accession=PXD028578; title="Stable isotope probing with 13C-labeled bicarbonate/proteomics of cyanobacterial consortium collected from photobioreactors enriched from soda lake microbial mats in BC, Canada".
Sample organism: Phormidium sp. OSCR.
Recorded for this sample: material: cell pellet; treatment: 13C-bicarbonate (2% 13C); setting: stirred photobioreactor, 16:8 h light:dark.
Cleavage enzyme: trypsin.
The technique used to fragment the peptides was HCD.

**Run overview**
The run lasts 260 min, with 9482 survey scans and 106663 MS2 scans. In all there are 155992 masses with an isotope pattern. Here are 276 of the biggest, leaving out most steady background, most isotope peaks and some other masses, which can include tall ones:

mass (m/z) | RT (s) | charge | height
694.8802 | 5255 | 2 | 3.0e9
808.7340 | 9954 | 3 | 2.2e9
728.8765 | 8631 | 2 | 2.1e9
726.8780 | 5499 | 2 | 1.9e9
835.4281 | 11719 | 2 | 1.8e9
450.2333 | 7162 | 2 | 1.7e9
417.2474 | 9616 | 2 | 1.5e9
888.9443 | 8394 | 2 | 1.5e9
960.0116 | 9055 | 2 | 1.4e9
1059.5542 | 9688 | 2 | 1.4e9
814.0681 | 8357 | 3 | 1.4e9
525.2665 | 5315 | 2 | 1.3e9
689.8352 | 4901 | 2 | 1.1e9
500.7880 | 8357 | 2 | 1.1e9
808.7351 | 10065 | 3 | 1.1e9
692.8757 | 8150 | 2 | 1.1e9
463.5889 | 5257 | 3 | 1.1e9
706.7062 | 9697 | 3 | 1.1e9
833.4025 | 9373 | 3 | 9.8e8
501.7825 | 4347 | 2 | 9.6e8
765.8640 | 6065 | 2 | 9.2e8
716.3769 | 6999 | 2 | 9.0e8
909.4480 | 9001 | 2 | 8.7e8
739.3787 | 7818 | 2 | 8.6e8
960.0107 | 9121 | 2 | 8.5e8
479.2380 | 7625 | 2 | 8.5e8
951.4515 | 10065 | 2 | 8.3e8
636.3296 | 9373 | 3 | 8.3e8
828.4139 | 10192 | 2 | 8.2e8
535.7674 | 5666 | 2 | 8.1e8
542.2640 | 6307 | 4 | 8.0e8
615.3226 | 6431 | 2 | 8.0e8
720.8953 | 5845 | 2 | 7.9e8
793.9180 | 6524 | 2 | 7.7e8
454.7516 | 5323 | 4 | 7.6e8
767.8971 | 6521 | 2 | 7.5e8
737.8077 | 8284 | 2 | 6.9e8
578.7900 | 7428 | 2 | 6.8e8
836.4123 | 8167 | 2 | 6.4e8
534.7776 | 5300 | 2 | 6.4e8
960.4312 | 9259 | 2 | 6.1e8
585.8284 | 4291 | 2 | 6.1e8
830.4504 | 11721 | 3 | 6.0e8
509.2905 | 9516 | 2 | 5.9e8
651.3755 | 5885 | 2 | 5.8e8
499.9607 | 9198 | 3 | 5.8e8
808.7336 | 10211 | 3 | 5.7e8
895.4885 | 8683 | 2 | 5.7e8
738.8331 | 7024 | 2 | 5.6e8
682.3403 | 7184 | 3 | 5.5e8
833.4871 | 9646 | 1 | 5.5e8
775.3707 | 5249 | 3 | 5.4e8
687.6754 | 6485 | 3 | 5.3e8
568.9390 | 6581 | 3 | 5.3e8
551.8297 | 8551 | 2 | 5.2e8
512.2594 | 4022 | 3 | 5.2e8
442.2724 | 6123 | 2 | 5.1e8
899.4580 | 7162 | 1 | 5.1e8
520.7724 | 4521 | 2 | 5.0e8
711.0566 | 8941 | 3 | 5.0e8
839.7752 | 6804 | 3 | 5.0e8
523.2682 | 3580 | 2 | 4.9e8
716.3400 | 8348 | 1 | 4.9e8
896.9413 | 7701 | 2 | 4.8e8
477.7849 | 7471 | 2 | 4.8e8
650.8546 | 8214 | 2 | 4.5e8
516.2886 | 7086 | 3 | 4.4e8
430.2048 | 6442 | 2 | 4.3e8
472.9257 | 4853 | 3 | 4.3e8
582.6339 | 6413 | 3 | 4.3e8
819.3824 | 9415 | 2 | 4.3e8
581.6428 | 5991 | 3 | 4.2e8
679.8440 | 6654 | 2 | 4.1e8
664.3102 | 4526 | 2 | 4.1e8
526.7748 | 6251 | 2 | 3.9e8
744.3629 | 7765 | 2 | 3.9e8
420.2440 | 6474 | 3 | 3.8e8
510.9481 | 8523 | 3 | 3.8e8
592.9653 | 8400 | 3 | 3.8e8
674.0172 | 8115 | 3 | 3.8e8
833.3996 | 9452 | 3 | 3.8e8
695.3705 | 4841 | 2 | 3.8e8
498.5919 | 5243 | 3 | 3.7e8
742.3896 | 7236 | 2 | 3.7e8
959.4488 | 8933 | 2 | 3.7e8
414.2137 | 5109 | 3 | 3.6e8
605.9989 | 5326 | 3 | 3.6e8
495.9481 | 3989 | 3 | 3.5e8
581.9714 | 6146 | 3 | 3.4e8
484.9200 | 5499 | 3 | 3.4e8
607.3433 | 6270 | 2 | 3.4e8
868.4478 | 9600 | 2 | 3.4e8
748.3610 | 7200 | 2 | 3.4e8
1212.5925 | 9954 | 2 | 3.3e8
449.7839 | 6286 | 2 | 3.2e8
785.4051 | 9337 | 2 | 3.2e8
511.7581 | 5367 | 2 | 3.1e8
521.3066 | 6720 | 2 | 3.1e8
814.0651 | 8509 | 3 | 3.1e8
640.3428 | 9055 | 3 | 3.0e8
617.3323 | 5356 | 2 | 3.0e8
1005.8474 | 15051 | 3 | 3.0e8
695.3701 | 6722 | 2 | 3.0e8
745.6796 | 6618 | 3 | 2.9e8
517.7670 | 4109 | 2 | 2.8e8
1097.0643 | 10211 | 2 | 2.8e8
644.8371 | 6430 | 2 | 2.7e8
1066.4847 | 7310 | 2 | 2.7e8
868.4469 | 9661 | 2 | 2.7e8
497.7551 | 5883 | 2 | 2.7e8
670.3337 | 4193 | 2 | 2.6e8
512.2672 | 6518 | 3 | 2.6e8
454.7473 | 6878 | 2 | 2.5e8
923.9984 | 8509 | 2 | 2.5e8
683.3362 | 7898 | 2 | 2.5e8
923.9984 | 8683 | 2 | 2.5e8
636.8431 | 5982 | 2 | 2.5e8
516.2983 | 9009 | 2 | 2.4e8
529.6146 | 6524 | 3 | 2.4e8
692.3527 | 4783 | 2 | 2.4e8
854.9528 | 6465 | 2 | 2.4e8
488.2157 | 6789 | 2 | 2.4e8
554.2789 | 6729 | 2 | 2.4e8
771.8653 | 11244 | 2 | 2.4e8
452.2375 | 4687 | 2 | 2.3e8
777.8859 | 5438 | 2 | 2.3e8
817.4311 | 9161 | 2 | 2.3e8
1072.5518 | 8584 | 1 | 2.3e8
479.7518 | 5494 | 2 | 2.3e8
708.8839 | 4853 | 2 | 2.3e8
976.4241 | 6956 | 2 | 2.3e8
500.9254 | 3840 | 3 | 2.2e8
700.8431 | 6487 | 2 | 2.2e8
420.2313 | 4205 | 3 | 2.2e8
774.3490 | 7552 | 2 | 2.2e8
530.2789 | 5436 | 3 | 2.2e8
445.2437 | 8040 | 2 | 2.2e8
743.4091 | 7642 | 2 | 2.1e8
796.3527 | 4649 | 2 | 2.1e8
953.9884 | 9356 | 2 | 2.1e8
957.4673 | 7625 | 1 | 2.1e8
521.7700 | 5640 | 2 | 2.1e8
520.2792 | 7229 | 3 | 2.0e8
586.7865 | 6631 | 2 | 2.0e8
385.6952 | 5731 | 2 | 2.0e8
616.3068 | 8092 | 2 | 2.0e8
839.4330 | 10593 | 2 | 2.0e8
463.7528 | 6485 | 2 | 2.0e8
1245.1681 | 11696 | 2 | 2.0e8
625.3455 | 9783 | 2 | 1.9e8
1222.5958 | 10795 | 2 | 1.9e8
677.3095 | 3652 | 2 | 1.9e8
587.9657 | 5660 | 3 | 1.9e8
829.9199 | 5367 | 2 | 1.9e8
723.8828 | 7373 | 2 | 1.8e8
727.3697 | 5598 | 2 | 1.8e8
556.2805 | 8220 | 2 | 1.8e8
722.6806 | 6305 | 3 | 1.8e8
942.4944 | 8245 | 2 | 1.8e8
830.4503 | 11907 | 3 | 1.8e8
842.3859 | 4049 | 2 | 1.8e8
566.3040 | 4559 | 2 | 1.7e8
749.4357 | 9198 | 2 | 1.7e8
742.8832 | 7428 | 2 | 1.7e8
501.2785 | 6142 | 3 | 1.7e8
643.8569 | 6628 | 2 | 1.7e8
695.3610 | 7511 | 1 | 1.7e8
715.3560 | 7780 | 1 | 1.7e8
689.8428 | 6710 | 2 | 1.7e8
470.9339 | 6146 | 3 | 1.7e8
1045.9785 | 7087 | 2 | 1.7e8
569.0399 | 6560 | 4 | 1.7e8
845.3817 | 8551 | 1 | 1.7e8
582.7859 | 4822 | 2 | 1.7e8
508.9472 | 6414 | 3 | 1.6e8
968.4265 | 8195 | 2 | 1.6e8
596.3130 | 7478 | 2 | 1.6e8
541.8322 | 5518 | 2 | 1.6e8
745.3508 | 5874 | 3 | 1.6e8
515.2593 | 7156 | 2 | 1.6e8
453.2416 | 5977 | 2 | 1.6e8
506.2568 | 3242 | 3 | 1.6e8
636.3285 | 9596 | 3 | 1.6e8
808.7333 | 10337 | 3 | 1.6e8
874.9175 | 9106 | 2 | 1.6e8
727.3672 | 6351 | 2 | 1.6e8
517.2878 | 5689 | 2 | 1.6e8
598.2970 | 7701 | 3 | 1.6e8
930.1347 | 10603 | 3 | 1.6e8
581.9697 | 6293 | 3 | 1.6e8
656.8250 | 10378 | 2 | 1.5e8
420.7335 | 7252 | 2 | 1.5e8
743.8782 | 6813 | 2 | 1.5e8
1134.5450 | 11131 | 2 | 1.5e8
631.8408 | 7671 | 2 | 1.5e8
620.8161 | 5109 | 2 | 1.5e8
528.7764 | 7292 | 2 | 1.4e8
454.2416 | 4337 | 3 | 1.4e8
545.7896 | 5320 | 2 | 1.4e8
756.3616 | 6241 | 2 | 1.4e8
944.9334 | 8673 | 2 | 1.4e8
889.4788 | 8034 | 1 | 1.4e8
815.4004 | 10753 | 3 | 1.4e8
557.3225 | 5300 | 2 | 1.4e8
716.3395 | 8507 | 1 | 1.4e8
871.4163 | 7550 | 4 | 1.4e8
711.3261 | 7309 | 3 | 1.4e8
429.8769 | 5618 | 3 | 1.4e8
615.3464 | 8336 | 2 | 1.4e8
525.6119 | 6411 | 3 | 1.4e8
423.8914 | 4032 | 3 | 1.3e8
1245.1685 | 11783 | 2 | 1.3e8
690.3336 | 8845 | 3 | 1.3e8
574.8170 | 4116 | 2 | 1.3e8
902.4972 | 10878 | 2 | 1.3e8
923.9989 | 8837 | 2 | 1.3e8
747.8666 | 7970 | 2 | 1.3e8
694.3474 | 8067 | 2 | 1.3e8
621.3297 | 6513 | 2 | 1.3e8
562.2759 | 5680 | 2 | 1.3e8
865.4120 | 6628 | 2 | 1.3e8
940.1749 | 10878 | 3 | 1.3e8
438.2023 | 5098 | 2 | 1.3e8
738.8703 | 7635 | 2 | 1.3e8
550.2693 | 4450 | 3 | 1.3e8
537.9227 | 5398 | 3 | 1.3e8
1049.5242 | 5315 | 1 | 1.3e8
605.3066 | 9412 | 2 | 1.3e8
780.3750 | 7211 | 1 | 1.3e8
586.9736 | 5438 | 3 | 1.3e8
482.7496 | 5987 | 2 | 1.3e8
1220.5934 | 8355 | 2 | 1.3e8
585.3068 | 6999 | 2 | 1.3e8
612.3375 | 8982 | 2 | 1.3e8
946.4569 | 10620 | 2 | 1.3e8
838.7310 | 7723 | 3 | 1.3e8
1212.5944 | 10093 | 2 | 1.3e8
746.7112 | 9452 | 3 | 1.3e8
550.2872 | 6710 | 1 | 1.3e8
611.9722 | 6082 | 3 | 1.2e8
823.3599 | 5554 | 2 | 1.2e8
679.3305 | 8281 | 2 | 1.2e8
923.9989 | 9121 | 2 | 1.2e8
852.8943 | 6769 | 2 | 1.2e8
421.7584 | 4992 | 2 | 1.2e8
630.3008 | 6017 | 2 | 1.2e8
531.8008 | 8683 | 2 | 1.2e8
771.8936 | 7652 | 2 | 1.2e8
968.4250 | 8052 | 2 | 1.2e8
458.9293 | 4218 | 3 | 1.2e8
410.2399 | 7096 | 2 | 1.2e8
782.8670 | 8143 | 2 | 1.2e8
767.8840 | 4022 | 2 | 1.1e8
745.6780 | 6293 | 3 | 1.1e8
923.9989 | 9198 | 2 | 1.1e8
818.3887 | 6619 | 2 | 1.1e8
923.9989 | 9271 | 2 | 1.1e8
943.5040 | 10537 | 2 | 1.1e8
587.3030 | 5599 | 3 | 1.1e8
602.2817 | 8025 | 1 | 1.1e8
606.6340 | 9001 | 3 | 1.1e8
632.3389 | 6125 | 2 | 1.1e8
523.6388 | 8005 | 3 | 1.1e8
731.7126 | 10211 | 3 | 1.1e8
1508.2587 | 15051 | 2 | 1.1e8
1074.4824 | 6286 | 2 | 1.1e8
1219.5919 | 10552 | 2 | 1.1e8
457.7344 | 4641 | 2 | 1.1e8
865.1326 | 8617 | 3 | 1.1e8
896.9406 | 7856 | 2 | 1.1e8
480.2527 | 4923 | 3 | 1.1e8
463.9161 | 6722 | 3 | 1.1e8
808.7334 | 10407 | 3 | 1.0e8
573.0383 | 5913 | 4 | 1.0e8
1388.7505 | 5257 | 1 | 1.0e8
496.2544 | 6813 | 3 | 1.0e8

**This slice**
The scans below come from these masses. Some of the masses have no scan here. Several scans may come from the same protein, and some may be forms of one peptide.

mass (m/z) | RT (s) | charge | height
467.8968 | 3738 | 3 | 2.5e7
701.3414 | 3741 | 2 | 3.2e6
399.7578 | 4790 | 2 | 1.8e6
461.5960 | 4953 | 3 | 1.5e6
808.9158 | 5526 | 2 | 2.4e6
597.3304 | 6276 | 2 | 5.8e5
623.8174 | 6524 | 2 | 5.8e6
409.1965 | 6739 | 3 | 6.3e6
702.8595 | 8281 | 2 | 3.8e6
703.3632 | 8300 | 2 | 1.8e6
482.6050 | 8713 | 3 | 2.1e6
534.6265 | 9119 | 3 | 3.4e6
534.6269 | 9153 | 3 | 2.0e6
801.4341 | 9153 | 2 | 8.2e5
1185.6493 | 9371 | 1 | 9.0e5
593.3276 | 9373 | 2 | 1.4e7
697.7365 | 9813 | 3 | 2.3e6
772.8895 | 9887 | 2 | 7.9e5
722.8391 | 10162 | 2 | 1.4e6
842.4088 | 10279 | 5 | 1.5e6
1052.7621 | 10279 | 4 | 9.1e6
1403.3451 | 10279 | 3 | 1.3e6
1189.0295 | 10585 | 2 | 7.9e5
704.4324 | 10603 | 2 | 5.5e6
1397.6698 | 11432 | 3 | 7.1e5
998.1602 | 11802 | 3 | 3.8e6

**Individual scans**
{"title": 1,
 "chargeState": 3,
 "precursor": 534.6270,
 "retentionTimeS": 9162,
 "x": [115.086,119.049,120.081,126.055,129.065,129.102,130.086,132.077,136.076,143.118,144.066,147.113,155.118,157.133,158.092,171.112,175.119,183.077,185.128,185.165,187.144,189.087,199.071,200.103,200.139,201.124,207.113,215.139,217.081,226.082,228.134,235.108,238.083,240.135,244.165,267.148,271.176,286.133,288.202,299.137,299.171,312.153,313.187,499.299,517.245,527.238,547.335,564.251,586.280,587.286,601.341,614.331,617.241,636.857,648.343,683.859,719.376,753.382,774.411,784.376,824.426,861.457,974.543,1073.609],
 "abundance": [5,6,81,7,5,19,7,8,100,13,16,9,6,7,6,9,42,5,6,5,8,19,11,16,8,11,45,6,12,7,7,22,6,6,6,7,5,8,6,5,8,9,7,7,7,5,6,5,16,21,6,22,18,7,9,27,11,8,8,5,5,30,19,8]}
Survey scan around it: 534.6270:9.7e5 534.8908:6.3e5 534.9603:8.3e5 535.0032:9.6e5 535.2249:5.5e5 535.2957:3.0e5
Sequence: DTIAQVIGEQFRPK - secure
Fragment annotation:
| m/z | ion |
|---|---|
| 120.081 | imm. F |
| 129.102 | y1-H2O |
| 130.086 | y1-NH3 |
| 147.113 | y1 |
| 189.087 | a2 |
| 199.071 | b2-H2O |
| 217.081 | b2 |
| 244.165 | y2 |
| 299.171 | int. AQV |
| 312.153 | b3-H2O |
| 313.187 | int. IAQ |
| 547.335 | y4 |
| 601.341 | y10(2+) |
| 636.857 | y11(2+) |
| 719.376 | b13-H2O(2+) |
| 861.457 | y7 |
| 974.543 | y8 |
| 1073.609 | y9 |

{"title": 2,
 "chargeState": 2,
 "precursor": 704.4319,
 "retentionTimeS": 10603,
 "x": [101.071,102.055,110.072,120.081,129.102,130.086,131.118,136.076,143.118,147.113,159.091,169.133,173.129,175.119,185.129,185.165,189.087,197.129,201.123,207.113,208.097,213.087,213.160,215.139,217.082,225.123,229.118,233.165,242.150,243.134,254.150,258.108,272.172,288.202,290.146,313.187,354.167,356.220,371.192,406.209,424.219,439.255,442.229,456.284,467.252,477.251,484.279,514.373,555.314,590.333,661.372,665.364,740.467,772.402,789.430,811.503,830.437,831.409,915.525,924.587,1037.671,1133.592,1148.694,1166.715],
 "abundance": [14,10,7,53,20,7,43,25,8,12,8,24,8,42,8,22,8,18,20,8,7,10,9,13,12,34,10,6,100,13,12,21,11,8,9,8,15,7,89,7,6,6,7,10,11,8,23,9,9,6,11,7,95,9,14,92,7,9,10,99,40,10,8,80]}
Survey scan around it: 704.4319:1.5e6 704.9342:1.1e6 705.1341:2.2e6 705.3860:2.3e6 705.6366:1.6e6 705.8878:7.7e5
Sequence: LQEILAPEIIIR - secure
From: DNA-directed RNA polymerase subunit gamma (rpoC1, K9VR30, Phormidium nigroviride)
Fragment annotation:
| m/z | ion |
|---|---|
| 101.071 | imm. Q |
| 102.055 | imm. E |
| 175.119 | y1 |
| 185.129 | int. LA |
| 215.139 | int. EI-CO |
| 225.123 | b2-NH3 |
| 242.150 | b2 |
| 243.134 | int. EI |
| 258.108 | int. QE |
| 288.202 | y2 |
| 354.167 | b3-NH3 |
| 356.220 | int. EIL |
| 371.192 | b3 |
| 456.284 | a4 |
| 467.252 | b4-NH3 |
| 484.279 | b4 |
| 514.373 | y4 |
| 740.467 | y6 |
| 811.503 | y7 |
| 924.587 | y8 |
| 1037.671 | y9 |
| 1148.694 | y10-H2O |
| 1166.715 | y10 |
Likely also present: VLNGLKETYNSLGVPVGSTVQAIQAMK (4+), giving y1 147.113, b2 213.160, y4 477.251, y5 590.333, y6 661.372, y7 789.430, y11 1133.592

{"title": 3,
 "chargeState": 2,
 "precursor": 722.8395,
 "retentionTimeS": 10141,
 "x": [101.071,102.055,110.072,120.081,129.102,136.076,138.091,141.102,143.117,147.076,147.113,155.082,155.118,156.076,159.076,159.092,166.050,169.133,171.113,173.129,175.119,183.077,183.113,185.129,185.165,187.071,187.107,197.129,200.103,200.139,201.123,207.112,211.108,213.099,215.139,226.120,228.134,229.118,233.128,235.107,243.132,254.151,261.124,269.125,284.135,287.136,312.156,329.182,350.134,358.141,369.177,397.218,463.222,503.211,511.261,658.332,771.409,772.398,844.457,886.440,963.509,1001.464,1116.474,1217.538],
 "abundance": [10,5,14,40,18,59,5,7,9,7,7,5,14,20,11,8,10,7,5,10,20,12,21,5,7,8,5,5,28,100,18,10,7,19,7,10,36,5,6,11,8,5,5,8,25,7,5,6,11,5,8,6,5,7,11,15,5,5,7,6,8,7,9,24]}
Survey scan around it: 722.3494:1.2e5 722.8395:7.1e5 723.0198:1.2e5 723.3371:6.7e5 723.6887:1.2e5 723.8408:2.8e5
Sequence: NLTDDDLFNIAGH - secure
Fragment annotation:
| m/z | ion |
|---|---|
| 110.072 | imm. H |
| 120.081 | imm. F |
| 156.076 | y1 |
| 185.129 | int. IA |
| 197.129 | int. LT-H2O |
| 200.139 | a2 |
| 201.123 | int. DL-CO |
| 211.108 | b2-NH3 |
| 213.099 | y2 |
| 215.139 | int. LT |
| 228.134 | b2 |
| 229.118 | int. DL |
| 284.135 | y3 |
| 312.156 | b3-NH3 |
| 329.182 | b3 |
| 397.218 | y4 |
| 511.261 | y5 |
| 658.332 | y6 |
| 771.409 | y7 |
| 886.440 | y8 |
| 1001.464 | y9 |
| 1217.538 | y11 |

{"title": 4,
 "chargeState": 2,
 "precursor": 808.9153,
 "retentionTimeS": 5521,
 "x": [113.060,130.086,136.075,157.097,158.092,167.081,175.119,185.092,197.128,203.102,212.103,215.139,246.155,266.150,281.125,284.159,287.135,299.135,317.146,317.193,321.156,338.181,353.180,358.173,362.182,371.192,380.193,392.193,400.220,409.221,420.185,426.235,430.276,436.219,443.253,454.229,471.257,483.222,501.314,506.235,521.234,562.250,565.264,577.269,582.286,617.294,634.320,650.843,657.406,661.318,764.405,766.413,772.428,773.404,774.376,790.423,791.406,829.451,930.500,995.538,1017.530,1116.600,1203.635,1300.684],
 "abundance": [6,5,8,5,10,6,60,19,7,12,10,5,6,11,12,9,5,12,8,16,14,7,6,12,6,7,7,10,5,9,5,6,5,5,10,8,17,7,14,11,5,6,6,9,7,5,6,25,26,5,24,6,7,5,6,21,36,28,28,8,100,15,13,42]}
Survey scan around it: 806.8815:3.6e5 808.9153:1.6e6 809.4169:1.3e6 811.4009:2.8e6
Sequence: TTNPSVSTGDGVAIAAR - secure
Fragment annotation:
| m/z | ion |
|---|---|
| 157.097 | int. GV |
| 158.092 | y1-NH3 |
| 175.119 | y1 |
| 185.092 | b2-H2O |
| 203.102 | b2 |
| 212.103 | int. NP |
| 246.155 | y2 |
| 266.150 | int. PSV-H2O |
| 284.159 | int. PSV |
| 299.135 | b3-H2O |
| 317.146 | b3 |
| 317.193 | y3 |
| 371.192 | int. PSVS |
| 430.276 | y4 |
| 483.222 | b5-H2O |
| 501.314 | y5 |
| 582.286 | b6-H2O |
| 650.843 | y14(2+) |
| 657.406 | y7 |
| 772.428 | y8 |
| 829.451 | y9 |
| 930.500 | y10 |
| 1017.530 | y11 |
| 1116.600 | y12 |
| 1203.635 | y13 |
| 1300.684 | y14 |

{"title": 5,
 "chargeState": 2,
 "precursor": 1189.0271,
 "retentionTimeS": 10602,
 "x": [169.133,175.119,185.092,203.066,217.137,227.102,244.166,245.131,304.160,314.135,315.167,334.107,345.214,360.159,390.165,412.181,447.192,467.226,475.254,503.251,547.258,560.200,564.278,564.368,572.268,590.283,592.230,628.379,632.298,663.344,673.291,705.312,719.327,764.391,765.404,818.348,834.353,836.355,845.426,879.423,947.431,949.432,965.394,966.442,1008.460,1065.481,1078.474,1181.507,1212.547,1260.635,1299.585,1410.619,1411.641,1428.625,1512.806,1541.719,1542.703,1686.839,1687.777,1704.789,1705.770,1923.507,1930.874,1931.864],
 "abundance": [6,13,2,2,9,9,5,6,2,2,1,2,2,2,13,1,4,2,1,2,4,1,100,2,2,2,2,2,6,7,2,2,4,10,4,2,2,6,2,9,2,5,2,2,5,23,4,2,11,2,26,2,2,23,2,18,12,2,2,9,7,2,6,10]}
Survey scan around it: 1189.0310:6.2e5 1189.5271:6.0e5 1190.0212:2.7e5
Sequence: IMDSPEYLESFGEDTVPYER - secure
Fragment annotation:
| m/z | ion |
|---|---|
| 175.119 | y1 |
| 185.092 | int. SP |
| 203.066 | int. DS |
| 217.137 | a2 |
| 227.102 | int. PE |
| 245.131 | b2 |
| 304.160 | y2 |
| 314.135 | int. SPE |
| 334.107 | int. MDS |
| 360.159 | b3 |
| 390.165 | int. PEY |
| 447.192 | b4 |
| 467.226 | y3 |
| 503.251 | int. PEYL |
| 547.258 | y4-NH3 |
| 564.278 | y4 |
| 663.344 | y5 |
| 673.291 | b6 |
| 719.327 | int. PEYLES |
| 764.391 | y6 |
| 818.348 | b7-H2O |
| 836.355 | b7 |
| 879.423 | y7 |
| 949.432 | b8 |
| 1008.460 | y8 |
| 1065.481 | y9 |
| 1078.474 | b9 |
| 1212.547 | y10 |
| 1299.585 | y11 |
| 1410.619 | y12-H2O |
| 1428.625 | y12 |
| 1541.719 | y13 |
| 1704.789 | y14 |
| 1930.874 | y16 |
| 1931.864 | y16 13C |

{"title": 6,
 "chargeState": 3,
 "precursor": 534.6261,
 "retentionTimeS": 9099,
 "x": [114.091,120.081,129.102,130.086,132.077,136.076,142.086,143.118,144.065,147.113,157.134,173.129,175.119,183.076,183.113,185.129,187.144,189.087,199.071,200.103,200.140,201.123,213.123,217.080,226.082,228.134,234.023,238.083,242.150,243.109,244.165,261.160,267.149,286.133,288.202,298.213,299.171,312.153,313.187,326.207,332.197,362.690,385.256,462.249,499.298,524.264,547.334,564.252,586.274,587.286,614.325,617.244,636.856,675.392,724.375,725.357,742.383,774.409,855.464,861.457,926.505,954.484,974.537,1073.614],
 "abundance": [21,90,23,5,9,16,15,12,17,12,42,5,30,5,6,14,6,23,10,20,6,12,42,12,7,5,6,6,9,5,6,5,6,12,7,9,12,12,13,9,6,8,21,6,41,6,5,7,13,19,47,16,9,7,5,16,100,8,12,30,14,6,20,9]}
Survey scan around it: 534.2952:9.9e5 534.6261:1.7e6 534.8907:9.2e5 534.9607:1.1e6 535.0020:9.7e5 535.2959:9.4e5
The same precursor as scan 1. The peaks in common include that scan's b2, y1, y2, y4, y7, y8, y9 and y11(2+).
Sequence: DTIAQVIGEQFRPK - secure
Fragment annotation:
| m/z | ion |
|---|---|
| 120.081 | imm. F |
| 129.102 | y1-H2O |
| 130.086 | y1-NH3 |
| 147.113 | y1 |
| 189.087 | a2 |
| 199.071 | b2-H2O |
| 217.080 | b2 |
| 244.165 | y2 |
| 299.171 | int. AQV |
| 312.153 | b3-H2O |
| 313.187 | int. IAQ |
| 547.334 | y4 |
| 636.856 | y11(2+) |
| 675.392 | y5 |
| 861.457 | y7 |
| 974.537 | y8 |
| 1073.614 | y9 |

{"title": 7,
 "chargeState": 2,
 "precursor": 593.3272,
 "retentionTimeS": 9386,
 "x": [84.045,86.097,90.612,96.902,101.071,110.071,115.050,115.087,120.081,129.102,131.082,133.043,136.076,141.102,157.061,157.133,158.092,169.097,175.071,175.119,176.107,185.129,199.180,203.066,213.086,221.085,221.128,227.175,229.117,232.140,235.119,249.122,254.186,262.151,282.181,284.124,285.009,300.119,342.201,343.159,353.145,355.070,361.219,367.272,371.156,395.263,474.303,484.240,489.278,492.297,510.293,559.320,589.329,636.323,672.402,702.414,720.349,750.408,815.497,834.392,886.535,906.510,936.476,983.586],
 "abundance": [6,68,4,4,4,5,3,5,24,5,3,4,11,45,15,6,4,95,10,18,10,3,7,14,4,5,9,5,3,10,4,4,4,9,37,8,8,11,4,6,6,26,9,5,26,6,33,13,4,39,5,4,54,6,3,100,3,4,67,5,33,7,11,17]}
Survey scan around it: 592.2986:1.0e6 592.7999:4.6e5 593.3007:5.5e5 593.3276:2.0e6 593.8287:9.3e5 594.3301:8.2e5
Sequence: SDPAILDLVSR - secure
Fragment annotation:
| m/z | ion |
|---|---|
| 86.097 | imm. L/I |
| 141.102 | int. PA-CO |
| 157.133 | int. AI-CO |
| 158.092 | y1-NH3 |
| 169.097 | int. PA |
| 175.071 | a2 |
| 175.119 | y1 |
| 185.129 | int. AI |
| 199.180 | int. IL-CO |
| 203.066 | b2 |
| 213.086 | int. DP |
| 227.175 | int. IL |
| 229.117 | int. LD |
| 262.151 | y2 |
| 282.181 | int. PAI |
| 284.124 | int. DPA |
| 300.119 | b3 |
| 342.201 | int. ILD |
| 343.159 | a4 |
| 353.145 | b4-H2O |
| 361.219 | y3 |
| 371.156 | b4 |
| 395.263 | int. PAIL |
| 474.303 | y4 |
| 484.240 | b5 |
| 492.297 | y9(2+) |
| 510.293 | int. PAILD |
| 589.329 | y5 |
| 702.414 | y6 |
| 815.497 | y7 |
| 886.535 | y8 |
| 983.586 | y9 |

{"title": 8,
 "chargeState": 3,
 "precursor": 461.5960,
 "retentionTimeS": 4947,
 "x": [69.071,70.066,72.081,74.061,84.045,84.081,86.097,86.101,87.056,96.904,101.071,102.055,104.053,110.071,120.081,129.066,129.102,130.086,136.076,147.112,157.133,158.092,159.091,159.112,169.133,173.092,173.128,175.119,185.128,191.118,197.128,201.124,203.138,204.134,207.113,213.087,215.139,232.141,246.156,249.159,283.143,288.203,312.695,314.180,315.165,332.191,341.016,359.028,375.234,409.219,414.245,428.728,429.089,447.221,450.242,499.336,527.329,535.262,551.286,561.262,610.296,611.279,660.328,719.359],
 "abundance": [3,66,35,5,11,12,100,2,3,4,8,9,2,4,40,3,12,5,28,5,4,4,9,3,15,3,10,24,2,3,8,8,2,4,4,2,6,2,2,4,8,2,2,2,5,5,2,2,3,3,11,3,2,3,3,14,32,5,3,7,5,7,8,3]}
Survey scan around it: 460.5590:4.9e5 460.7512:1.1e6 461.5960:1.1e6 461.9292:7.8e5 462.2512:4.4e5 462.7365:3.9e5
Sequence: RISGLPVVNDQGK - secure
Fragment annotation:
| m/z | ion |
|---|---|
| 70.066 | imm. P |
| 72.081 | imm. V |
| 74.061 | y1(2+) |
| 84.045 | imm. Q-NH3 |
| 84.081 | imm. K-NH3 |
| 86.097 | imm. L/I |
| 87.056 | imm. N |
| 101.071 | imm. Q |
| 129.102 | y1-H2O |
| 130.086 | y1-NH3 |
| 147.112 | y1 |
| 169.133 | int. PV-CO |
| 173.128 | int. IS-CO |
| 197.128 | int. PV |
| 201.124 | int. IS |
| 204.134 | y2 |
| 312.695 | b6(2+) |
| 314.180 | y3-H2O |
| 315.165 | y3-NH3 |
| 332.191 | y3 |
| 414.245 | b4 |
| 428.728 | y8(2+) |
| 447.221 | y4 |
| 499.336 | a5 |
| 527.329 | b5 |
| 561.262 | y5 |
| 660.328 | y6 |

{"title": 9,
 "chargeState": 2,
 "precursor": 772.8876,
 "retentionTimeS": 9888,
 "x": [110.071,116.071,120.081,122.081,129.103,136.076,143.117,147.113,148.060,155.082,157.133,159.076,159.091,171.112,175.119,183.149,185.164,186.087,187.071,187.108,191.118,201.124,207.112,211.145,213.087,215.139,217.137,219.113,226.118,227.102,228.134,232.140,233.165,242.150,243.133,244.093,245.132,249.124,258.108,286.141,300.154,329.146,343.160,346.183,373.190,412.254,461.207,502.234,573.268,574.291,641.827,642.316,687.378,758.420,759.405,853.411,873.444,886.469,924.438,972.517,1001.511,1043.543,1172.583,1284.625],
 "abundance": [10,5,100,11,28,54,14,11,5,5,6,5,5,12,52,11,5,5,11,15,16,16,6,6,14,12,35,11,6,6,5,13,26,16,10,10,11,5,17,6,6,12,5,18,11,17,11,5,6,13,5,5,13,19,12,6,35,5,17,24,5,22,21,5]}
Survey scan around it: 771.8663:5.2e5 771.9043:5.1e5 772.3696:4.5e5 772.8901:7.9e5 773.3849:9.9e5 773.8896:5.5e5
Sequence: MLQEAVDALIDNGR - secure
From: DNA-directed RNA polymerase subunit gamma (rpoC1, K9VR30, Phormidium nigroviride)
Fragment annotation:
| m/z | ion |
|---|---|
| 175.119 | y1 |
| 217.137 | a2 |
| 232.140 | y2 |
| 245.132 | b2 |
| 286.141 | int. AVD |
| 300.154 | int. EAV |
| 329.146 | int. QEA |
| 343.160 | int. IDN |
| 346.183 | y3 |
| 373.190 | b3 |
| 461.207 | y4 |
| 502.234 | b4 |
| 573.268 | b5 |
| 574.291 | y5 |
| 641.827 | y12-H2O(2+) |
| 642.316 | y12-NH3(2+) |
| 687.378 | y6 |
| 758.420 | y7 |
| 873.444 | y8 |
| 972.517 | y9 |
| 1043.543 | y10 |
| 1172.583 | y11 |

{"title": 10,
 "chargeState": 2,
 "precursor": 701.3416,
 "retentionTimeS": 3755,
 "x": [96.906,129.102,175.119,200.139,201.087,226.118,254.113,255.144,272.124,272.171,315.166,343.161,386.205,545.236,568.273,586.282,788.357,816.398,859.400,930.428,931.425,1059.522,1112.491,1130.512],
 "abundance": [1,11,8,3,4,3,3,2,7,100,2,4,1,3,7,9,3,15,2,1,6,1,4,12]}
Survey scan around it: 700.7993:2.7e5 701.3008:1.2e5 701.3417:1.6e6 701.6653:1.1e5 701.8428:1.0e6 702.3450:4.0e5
Sequence: EAAAKDPANFDPR - secure
Fragment annotation:
| m/z | ion |
|---|---|
| 175.119 | y1 |
| 200.139 | int. AK |
| 201.087 | b2 |
| 254.113 | b3-H2O |
| 255.144 | y2-NH3 |
| 272.124 | b3 |
| 272.171 | y2 |
| 315.166 | a4 |
| 343.161 | b4 |
| 386.205 | int. AAKD |
| 545.236 | int. PANFD |
| 568.273 | b6-H2O |
| 586.282 | b6 |
| 816.398 | y7 |
| 931.425 | y8 |
| 1059.522 | y9 |
| 1112.491 | b11-H2O |
| 1130.512 | b11 |

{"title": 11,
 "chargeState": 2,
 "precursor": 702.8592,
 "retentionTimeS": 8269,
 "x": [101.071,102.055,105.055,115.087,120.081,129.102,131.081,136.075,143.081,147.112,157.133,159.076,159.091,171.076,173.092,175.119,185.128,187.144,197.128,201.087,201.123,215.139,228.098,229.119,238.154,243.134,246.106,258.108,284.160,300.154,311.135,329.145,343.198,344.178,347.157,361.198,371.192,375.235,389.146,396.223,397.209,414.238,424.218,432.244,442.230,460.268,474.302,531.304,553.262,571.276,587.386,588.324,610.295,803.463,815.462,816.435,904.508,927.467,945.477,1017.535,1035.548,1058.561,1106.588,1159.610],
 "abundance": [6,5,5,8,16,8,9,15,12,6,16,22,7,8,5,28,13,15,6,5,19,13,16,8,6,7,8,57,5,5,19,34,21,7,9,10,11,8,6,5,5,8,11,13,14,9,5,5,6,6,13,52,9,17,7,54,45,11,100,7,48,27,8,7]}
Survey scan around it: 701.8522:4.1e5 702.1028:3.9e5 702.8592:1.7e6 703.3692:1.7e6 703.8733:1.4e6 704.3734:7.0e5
Sequence: TGSTIELDGAVWR - secure
Fragment annotation:
| m/z | ion |
|---|---|
| 102.055 | imm. E |
| 131.081 | a2 |
| 159.076 | b2 |
| 159.091 | imm. W |
| 175.119 | y1 |
| 187.144 | int. TI-CO |
| 197.128 | int. TI-H2O |
| 201.123 | int. LD-CO |
| 215.139 | int. TI |
| 228.098 | b3-H2O |
| 229.119 | int. LD |
| 243.134 | int. IE |
| 246.106 | b3 |
| 329.145 | b4-H2O |
| 347.157 | b4 |
| 361.198 | y2 |
| 442.230 | b5-H2O |
| 460.268 | y3 |
| 531.304 | y4 |
| 571.276 | b6-H2O |
| 588.324 | y5 |
| 816.435 | y7 |
| 927.467 | y8-H2O |
| 945.477 | y8 |
| 1058.561 | y9 |
| 1159.610 | y10 |

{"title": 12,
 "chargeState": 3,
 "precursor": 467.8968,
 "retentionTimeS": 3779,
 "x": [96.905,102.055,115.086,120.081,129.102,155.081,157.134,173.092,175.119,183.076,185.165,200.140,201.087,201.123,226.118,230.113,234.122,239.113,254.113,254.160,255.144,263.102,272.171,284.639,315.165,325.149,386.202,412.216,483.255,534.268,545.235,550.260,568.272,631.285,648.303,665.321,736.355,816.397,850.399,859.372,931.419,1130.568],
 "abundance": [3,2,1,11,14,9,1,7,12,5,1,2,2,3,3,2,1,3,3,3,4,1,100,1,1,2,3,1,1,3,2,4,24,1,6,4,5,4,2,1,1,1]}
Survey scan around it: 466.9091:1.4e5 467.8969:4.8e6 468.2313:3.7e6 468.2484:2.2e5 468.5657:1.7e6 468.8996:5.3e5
The same neutral mass as scan 10, in a different charge state and at about the same time. Shared peaks include scan 10's b2, y1, y2, y7 and y8.
Sequence: EAAAKDPANFDPR - secure
Fragment annotation:
| m/z | ion |
|---|---|
| 102.055 | a1 |
| 120.081 | imm. F |
| 173.092 | a2 |
| 175.119 | y1 |
| 183.076 | b2-H2O |
| 200.140 | int. AK |
| 201.087 | b2 |
| 254.113 | b3-H2O |
| 254.160 | y2-H2O |
| 255.144 | y2-NH3 |
| 263.102 | int. FD |
| 272.171 | y2 |
| 284.639 | b6-H2O(2+) |
| 315.165 | int. AKD |
| 325.149 | b4-H2O |
| 386.202 | int. AAKD |
| 412.216 | int. AKDP |
| 534.268 | y4 |
| 545.235 | int. PANFD |
| 568.272 | b6-H2O |
| 631.285 | y5-NH3 |
| 648.303 | y5 |
| 665.321 | b7-H2O |
| 736.355 | b8-H2O |
| 816.397 | y7 |
| 850.399 | b9-H2O |
| 931.419 | y8 |
| 1130.568 | y10 |

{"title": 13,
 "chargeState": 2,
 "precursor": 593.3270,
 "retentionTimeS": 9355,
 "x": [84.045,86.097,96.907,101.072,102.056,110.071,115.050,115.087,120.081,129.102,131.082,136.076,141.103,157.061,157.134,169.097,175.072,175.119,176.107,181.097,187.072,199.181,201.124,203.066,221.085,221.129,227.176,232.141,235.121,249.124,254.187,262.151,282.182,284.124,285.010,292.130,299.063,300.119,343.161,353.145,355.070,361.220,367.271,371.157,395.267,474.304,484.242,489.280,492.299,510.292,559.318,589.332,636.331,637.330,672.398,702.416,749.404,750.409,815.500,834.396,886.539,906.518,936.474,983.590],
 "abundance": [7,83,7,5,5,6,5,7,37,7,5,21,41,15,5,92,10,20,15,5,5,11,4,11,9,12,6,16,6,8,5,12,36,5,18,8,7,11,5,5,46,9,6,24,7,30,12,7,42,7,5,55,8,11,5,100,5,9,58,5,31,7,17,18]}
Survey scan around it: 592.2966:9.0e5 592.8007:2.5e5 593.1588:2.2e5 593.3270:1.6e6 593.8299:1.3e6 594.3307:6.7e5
Same precursor as scan 7. The peaks in common include that scan's y3, y4, y5, y6, y7, y8, y9 and y9(2+).
Sequence: SDPAILDLVSR - secure
Fragment annotation:
| m/z | ion |
|---|---|
| 86.097 | imm. L/I |
| 141.103 | int. PA-CO |
| 169.097 | int. PA |
| 175.072 | a2 |
| 175.119 | y1 |
| 199.181 | int. IL-CO |
| 203.066 | b2 |
| 227.176 | int. IL |
| 262.151 | y2 |
| 282.182 | int. PAI |
| 284.124 | int. DPA |
| 300.119 | b3 |
| 343.161 | a4 |
| 353.145 | b4-H2O |
| 361.220 | y3 |
| 371.157 | b4 |
| 395.267 | int. PAIL |
| 474.304 | y4 |
| 484.242 | b5 |
| 492.299 | y9(2+) |
| 510.292 | int. PAILD |
| 589.332 | y5 |
| 702.416 | y6 |
| 815.500 | y7 |
| 886.539 | y8 |
| 983.590 | y9 |

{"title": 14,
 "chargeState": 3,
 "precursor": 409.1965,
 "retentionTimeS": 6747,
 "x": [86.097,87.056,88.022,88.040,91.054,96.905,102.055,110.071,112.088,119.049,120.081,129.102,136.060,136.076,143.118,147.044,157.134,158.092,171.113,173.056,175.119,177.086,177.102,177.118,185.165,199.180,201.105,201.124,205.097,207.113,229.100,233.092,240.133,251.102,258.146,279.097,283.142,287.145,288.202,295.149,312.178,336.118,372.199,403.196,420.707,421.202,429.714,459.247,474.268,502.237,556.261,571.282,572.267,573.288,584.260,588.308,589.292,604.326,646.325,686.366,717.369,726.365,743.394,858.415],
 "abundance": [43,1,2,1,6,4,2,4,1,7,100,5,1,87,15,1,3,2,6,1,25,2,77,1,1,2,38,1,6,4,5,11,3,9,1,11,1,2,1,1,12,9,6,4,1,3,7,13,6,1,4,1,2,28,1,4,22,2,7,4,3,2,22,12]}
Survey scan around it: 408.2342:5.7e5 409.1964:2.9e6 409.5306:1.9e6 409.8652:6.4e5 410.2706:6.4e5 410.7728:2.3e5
Sequence: GFYDGLNFHR - secure
Fragment annotation:
| m/z | ion |
|---|---|
| 86.097 | imm. L/I |
| 87.056 | imm. N |
| 88.040 | imm. D |
| 110.071 | imm. H |
| 112.088 | imm. R-NH3 |
| 120.081 | imm. F |
| 136.076 | imm. Y |
| 143.118 | int. GL-CO |
| 158.092 | y1-NH3 |
| 171.113 | int. GL |
| 173.056 | int. DG |
| 175.119 | y1 |
| 177.102 | a2 |
| 205.097 | b2 |
| 251.102 | int. YD-CO |
| 279.097 | int. YD |
| 287.145 | y4(2+) |
| 295.149 | y2-NH3 |
| 312.178 | y2 |
| 336.118 | int. YDG |
| 372.199 | y6(2+) |
| 403.196 | precursor-H2O(3+) |
| 420.707 | y7-H2O(2+) |
| 421.202 | y7-NH3(2+) |
| 429.714 | y7(2+) |
| 459.247 | y3 |
| 502.237 | y8-H2O(2+) |
| 556.261 | y4-NH3 |
| 573.288 | y4 |
| 686.366 | y5 |
| 726.365 | y6-NH3 |
| 743.394 | y6 |
| 858.415 | y7 |

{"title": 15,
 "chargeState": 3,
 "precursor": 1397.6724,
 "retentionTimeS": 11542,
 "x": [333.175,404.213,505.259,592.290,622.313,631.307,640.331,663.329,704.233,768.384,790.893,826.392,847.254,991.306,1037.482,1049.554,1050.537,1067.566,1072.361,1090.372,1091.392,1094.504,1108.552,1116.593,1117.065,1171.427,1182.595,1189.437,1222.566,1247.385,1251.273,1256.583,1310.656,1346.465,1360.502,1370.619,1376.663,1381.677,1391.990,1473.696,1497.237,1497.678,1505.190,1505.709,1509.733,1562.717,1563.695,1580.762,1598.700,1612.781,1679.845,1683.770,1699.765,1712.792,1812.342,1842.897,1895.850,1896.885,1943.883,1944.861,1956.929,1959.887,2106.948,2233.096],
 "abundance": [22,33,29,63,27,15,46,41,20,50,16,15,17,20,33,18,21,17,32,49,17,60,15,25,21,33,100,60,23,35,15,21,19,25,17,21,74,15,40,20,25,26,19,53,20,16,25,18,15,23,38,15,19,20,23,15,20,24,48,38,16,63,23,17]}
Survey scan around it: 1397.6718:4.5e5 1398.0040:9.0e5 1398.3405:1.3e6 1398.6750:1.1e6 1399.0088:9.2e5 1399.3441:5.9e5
Sequence: (-17.03)-QLTDKSQSLVDGAAQAVYNKFPYTTQMQGPNYASTAEGK - probable
Fragment annotation:
| m/z | ion |
|---|---|
| 333.175 | y3 |
| 404.213 | y4 |
| 505.259 | y5 |
| 592.290 | y6 |
| 663.329 | y7 |
| 826.392 | y8 |
| 1037.482 | y10 |
| 1094.504 | y11 |
| 1222.566 | y12 |
| 1391.990 | precursor-NH3(3+) |
| 1683.770 | y16 |
| 1943.883 | y18 |

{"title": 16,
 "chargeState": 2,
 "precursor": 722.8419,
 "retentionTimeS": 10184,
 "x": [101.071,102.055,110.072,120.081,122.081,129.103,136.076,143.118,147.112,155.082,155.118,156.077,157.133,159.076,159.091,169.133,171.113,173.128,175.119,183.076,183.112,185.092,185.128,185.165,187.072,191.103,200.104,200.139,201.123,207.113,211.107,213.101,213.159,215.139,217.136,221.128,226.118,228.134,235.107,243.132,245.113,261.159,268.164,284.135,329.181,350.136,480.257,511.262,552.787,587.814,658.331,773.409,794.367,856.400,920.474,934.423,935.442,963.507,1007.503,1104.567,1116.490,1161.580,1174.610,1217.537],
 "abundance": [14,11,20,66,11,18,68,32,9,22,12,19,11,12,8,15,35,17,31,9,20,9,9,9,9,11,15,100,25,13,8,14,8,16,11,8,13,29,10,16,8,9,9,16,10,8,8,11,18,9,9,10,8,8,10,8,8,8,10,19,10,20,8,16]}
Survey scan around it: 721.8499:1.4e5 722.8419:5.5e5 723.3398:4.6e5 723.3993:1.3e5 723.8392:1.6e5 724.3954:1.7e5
Same precursor as scan 3. Recurring here: scan 3's b2, b3, y1, y2, y3, y5, y6 and y11.
Sequence: NLTDDDLFNIAGH - secure
Fragment annotation:
| m/z | ion |
|---|---|
| 110.072 | imm. H |
| 120.081 | imm. F |
| 156.077 | y1 |
| 200.139 | a2 |
| 211.107 | b2-NH3 |
| 213.101 | y2 |
| 228.134 | b2 |
| 284.135 | y3 |
| 329.181 | b3 |
| 511.262 | y5 |
| 658.331 | y6 |
| 934.423 | b8 |
| 1116.490 | y10 |
| 1217.537 | y11 |

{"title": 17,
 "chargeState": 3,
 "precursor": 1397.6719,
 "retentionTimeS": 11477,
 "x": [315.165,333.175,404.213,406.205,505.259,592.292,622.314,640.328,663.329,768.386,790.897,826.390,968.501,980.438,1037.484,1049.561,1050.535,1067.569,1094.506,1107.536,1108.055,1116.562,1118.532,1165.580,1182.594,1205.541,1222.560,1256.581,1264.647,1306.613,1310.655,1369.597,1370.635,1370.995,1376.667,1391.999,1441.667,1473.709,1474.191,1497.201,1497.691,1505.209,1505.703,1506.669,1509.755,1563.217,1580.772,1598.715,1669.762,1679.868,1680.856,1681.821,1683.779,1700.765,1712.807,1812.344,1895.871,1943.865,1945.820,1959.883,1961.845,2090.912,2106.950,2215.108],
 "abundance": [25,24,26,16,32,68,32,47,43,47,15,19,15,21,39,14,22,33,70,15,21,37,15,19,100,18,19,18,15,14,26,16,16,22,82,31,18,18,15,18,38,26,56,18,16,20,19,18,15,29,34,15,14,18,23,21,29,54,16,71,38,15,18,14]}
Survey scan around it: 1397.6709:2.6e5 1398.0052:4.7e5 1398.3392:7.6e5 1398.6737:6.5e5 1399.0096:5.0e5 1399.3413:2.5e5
The same precursor as scan 15. Recurring here: that scan's y5, y6, y7, y8, y10, y11, y12 and y18.
Sequence: (-17.03)-QLTDKSQSLVDGAAQAVYNKFPYTTQMQGPNYASTAEGK - probable
Fragment annotation:
| m/z | ion |
|---|---|
| 315.165 | y3-H2O |
| 333.175 | y3 |
| 404.213 | y4 |
| 406.205 | int. YNK |
| 505.259 | y5 |
| 592.292 | y6 |
| 663.329 | y7 |
| 826.390 | y8 |
| 1037.484 | y10 |
| 1094.506 | y11 |
| 1205.541 | y12-NH3 |
| 1222.560 | y12 |
| 1391.999 | precursor-NH3(3+) |
| 1497.201 | y28(2+) |
| 1497.691 | y28(2+) 13C |
| 1943.865 | y18 |

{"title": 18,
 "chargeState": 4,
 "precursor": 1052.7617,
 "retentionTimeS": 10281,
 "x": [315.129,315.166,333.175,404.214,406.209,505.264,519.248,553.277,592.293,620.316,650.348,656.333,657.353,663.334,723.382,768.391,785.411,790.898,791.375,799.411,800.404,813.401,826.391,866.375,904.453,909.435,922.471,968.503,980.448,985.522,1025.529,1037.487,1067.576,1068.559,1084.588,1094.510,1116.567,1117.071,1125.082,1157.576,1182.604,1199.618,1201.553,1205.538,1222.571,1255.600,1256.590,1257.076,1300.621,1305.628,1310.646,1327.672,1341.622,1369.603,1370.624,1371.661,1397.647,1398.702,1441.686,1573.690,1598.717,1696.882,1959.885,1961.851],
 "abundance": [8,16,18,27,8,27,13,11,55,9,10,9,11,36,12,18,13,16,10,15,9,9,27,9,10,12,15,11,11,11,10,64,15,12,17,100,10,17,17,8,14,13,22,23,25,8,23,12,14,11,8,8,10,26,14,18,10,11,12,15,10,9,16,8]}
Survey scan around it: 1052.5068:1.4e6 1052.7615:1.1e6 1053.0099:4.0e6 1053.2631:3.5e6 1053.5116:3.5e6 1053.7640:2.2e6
Compared with scan 15, this peptide measures about 17.02 Da heavier. The peaks in common include scan 15's y4, y5, y6, y7, y8, y10, y11 and y12.
Sequence: QLTDKSQSLVDGAAQAVYNKFPYTTQMQGPNYASTAEGK - probable
Fragment annotation:
| m/z | ion |
|---|---|
| 315.129 | int. DGAA |
| 315.166 | y3-H2O |
| 333.175 | y3 |
| 404.214 | y4 |
| 406.209 | int. YNK |
| 505.264 | y5 |
| 519.248 | y10(2+) |
| 553.277 | int. YNKF |
| 592.293 | y6 |
| 656.333 | b6-NH3 |
| 663.334 | y7 |
| 826.391 | y8 |
| 1037.487 | y10 |
| 1094.510 | y11 |
| 1205.538 | y12-NH3 |
| 1222.571 | y12 |
| 1255.600 | b12-NH3 |
| 1397.647 | y25(2+) |

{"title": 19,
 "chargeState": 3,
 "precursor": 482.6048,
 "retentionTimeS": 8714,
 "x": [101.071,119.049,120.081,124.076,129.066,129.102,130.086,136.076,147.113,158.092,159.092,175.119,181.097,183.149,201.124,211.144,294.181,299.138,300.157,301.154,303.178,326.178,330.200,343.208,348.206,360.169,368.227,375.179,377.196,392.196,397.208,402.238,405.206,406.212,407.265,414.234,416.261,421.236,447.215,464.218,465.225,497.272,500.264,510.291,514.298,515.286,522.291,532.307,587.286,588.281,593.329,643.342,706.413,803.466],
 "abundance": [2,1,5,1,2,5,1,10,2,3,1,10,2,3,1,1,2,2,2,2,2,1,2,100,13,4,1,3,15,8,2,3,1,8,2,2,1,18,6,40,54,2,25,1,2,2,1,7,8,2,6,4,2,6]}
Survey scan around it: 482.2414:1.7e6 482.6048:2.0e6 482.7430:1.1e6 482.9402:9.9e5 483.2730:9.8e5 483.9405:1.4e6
Sequence: KLGDTQPLADLFK - probable
Fragment annotation:
| m/z | ion |
|---|---|
| 101.071 | imm. Q |
| 120.081 | imm. F |
| 129.102 | y1-H2O |
| 130.086 | y1-NH3 |
| 147.113 | y1 |
| 294.181 | y2 |
| 397.208 | b4-NH3 |
| 402.238 | y7(2+) |
| 407.265 | y3 |
| 414.234 | b4 |
| 497.272 | b5-H2O |
| 515.286 | b5 |
| 522.291 | y4 |
| 593.329 | y5 |
| 643.342 | b6 |
| 706.413 | y6 |
| 803.466 | y7 |

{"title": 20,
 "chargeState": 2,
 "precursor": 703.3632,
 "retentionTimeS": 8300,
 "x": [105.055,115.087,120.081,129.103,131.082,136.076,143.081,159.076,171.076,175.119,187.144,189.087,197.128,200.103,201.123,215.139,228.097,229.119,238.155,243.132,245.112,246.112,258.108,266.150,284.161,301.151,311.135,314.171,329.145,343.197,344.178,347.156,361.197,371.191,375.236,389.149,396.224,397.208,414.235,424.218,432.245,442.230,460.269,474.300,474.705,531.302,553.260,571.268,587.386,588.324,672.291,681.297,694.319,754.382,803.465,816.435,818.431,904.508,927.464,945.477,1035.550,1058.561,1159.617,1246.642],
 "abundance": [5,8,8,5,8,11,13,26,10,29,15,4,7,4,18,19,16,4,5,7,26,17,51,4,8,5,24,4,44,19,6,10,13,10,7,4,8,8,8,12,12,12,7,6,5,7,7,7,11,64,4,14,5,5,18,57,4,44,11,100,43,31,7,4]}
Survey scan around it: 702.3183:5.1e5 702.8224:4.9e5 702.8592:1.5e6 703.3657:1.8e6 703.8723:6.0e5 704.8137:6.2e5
Sequence: TGSTIELDGAVWR as its M+1 isotope - secure
Fragment annotation:
| m/z | ion |
|---|---|
| 131.082 | a2 |
| 159.076 | b2 |
| 171.076 | int. ST-H2O |
| 175.119 | y1 |
| 187.144 | int. TI-CO |
| 189.087 | int. ST |
| 197.128 | int. TI-H2O |
| 201.123 | int. LD-CO |
| 215.139 | int. TI |
| 228.097 | b3-H2O |
| 229.119 | int. LD |
| 243.132 | int. IE |
| 329.145 | b4-H2O |
| 347.156 | b4 |
| 361.197 | y2 |
| 442.230 | b5-H2O |
| 460.269 | y3 |
| 531.302 | y4 |
| 571.268 | b6-H2O |
| 588.324 | y5 |
| 816.435 | y7 |
| 927.464 | y8-H2O |
| 945.477 | y8 |
| 1058.561 | y9 |
| 1159.617 | y10 |
| 1246.642 | y11 |

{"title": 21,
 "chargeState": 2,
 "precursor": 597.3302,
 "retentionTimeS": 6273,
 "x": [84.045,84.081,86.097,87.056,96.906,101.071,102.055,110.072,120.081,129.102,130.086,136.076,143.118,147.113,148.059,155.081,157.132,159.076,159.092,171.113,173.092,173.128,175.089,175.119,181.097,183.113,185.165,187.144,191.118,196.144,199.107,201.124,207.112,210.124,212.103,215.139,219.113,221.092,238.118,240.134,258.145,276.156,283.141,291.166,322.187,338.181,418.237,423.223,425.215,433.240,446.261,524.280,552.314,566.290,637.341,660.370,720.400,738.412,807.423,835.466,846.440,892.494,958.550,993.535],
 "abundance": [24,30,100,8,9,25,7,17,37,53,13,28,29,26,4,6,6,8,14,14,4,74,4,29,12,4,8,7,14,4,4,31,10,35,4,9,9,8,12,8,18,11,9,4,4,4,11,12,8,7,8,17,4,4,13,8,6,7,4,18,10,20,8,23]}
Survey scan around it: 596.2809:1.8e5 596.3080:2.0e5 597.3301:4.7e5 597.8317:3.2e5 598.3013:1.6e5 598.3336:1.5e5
Sequence: SITGPTIVYSR - secure
Fragment annotation:
| m/z | ion |
|---|---|
| 86.097 | imm. L/I |
| 136.076 | imm. Y |
| 173.128 | a2 |
| 175.119 | y1 |
| 183.113 | b2-H2O |
| 201.124 | b2 |
| 418.237 | y7(2+) |
| 425.215 | y3 |
| 524.280 | y4 |
| 720.400 | y6-H2O |
| 738.412 | y6 |
| 835.466 | y7 |
| 892.494 | y8 |
| 993.535 | y9 |

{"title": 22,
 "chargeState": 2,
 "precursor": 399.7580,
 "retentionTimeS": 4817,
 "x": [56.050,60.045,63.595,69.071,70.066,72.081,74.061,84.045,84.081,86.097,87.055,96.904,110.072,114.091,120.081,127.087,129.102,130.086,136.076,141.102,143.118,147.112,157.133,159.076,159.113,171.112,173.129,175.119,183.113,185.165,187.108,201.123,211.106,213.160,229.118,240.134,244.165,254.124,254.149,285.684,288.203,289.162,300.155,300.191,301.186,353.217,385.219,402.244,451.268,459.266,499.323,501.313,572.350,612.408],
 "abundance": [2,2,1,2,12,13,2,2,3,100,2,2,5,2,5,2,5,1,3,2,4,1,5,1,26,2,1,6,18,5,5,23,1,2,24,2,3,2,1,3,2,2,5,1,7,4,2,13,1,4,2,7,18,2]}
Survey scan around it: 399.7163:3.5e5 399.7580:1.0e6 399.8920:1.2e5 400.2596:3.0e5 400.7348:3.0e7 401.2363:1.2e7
Sequence: SVIVVGPK - probable
From: DNA-directed RNA polymerase subunit gamma (rpoC1, K9VR30, Phormidium nigroviride)
Fragment annotation:
| m/z | ion |
|---|---|
| 60.045 | a1 |
| 70.066 | imm. P |
| 72.081 | imm. V |
| 84.081 | imm. K-NH3 |
| 86.097 | imm. L/I |
| 129.102 | y1-H2O |
| 130.086 | y1-NH3 |
| 147.112 | y1 |
| 159.113 | a2 |
| 185.165 | int. VI-CO |
| 187.108 | b2 |
| 213.160 | int. VI |
| 244.165 | y2 |
| 254.149 | int. VGP |
| 300.191 | b3 |
| 301.186 | y3 |
| 353.217 | int. VVGP |
| 499.323 | y5 |
| 612.408 | y6 |

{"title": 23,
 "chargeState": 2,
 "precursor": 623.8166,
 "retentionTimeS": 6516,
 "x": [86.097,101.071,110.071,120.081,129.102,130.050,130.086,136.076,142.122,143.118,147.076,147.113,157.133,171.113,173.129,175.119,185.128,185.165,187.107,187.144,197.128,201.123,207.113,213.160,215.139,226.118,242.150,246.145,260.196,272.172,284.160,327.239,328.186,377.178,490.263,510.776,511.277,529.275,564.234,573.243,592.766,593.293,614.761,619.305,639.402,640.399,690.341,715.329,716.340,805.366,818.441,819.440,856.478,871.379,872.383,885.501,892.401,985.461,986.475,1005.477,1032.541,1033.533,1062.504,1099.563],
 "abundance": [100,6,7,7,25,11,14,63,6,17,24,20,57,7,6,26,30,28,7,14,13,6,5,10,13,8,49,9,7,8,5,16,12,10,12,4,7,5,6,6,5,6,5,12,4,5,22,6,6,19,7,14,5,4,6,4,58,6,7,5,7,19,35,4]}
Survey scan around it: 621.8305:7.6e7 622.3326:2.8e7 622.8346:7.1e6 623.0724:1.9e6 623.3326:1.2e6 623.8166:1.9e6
Sequence: ALGLSDAEISDR - secure
Fragment annotation:
| m/z | ion |
|---|---|
| 86.097 | imm. L/I |
| 143.118 | int. LG-CO |
| 157.133 | a2 |
| 171.113 | int. LG |
| 173.129 | int. LS-CO |
| 175.119 | y1 |
| 185.128 | b2 |
| 201.123 | int. LS |
| 242.150 | b3 |
| 377.178 | y3 |
| 490.263 | y4 |
| 619.305 | y5 |
| 690.341 | y6 |
| 805.366 | y7 |
| 892.401 | y8 |
| 1005.477 | y9 |
| 1062.504 | y10 |

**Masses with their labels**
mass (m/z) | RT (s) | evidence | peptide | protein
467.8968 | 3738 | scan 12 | EAAAKDPANFDPR | -
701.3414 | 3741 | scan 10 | EAAAKDPANFDPR | -
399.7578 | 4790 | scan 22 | SVIVVGPK | rpoC1
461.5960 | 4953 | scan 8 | RISGLPVVNDQGK | -
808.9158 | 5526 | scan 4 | TTNPSVSTGDGVAIAAR | -
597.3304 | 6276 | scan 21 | SITGPTIVYSR | -
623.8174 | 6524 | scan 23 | ALGLSDAEISDR | -
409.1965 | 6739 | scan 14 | GFYDGLNFHR | -
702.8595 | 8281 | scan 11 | TGSTIELDGAVWR | -
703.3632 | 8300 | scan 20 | TGSTIELDGAVWR as its M+1 isotope | -
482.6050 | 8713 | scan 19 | KLGDTQPLADLFK | -
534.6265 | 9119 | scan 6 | DTIAQVIGEQFRPK | -
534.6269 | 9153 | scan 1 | DTIAQVIGEQFRPK | -
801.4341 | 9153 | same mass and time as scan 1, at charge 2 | DTIAQVIGEQFRPK | -
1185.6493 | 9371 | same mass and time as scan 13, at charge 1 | SDPAILDLVSR | -
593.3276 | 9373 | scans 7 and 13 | SDPAILDLVSR | -
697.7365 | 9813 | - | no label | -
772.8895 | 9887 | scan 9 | MLQEAVDALIDNGR | rpoC1
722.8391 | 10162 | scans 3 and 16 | NLTDDDLFNIAGH | -
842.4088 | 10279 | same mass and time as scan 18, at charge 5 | QLTDKSQSLVDGAAQAVYNKFPYTTQMQGPNYASTAEGK | -
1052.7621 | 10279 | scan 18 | QLTDKSQSLVDGAAQAVYNKFPYTTQMQGPNYASTAEGK | -
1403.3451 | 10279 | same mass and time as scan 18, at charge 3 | QLTDKSQSLVDGAAQAVYNKFPYTTQMQGPNYASTAEGK | -
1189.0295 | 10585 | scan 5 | IMDSPEYLESFGEDTVPYER | -
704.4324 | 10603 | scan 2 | LQEILAPEIIIR | rpoC1
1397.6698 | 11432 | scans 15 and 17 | (-17.03)-QLTDKSQSLVDGAAQAVYNKFPYTTQMQGPNYASTAEGK | -
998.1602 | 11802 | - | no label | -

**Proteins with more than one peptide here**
- Scans 2, 9 and 22: 3 peptides of DNA-directed RNA polymerase subunit gamma (rpoC1, K9VR30, Phormidium nigroviride). These scans cover residues 288-299, 304-317 and 359-366 of its 624 residues.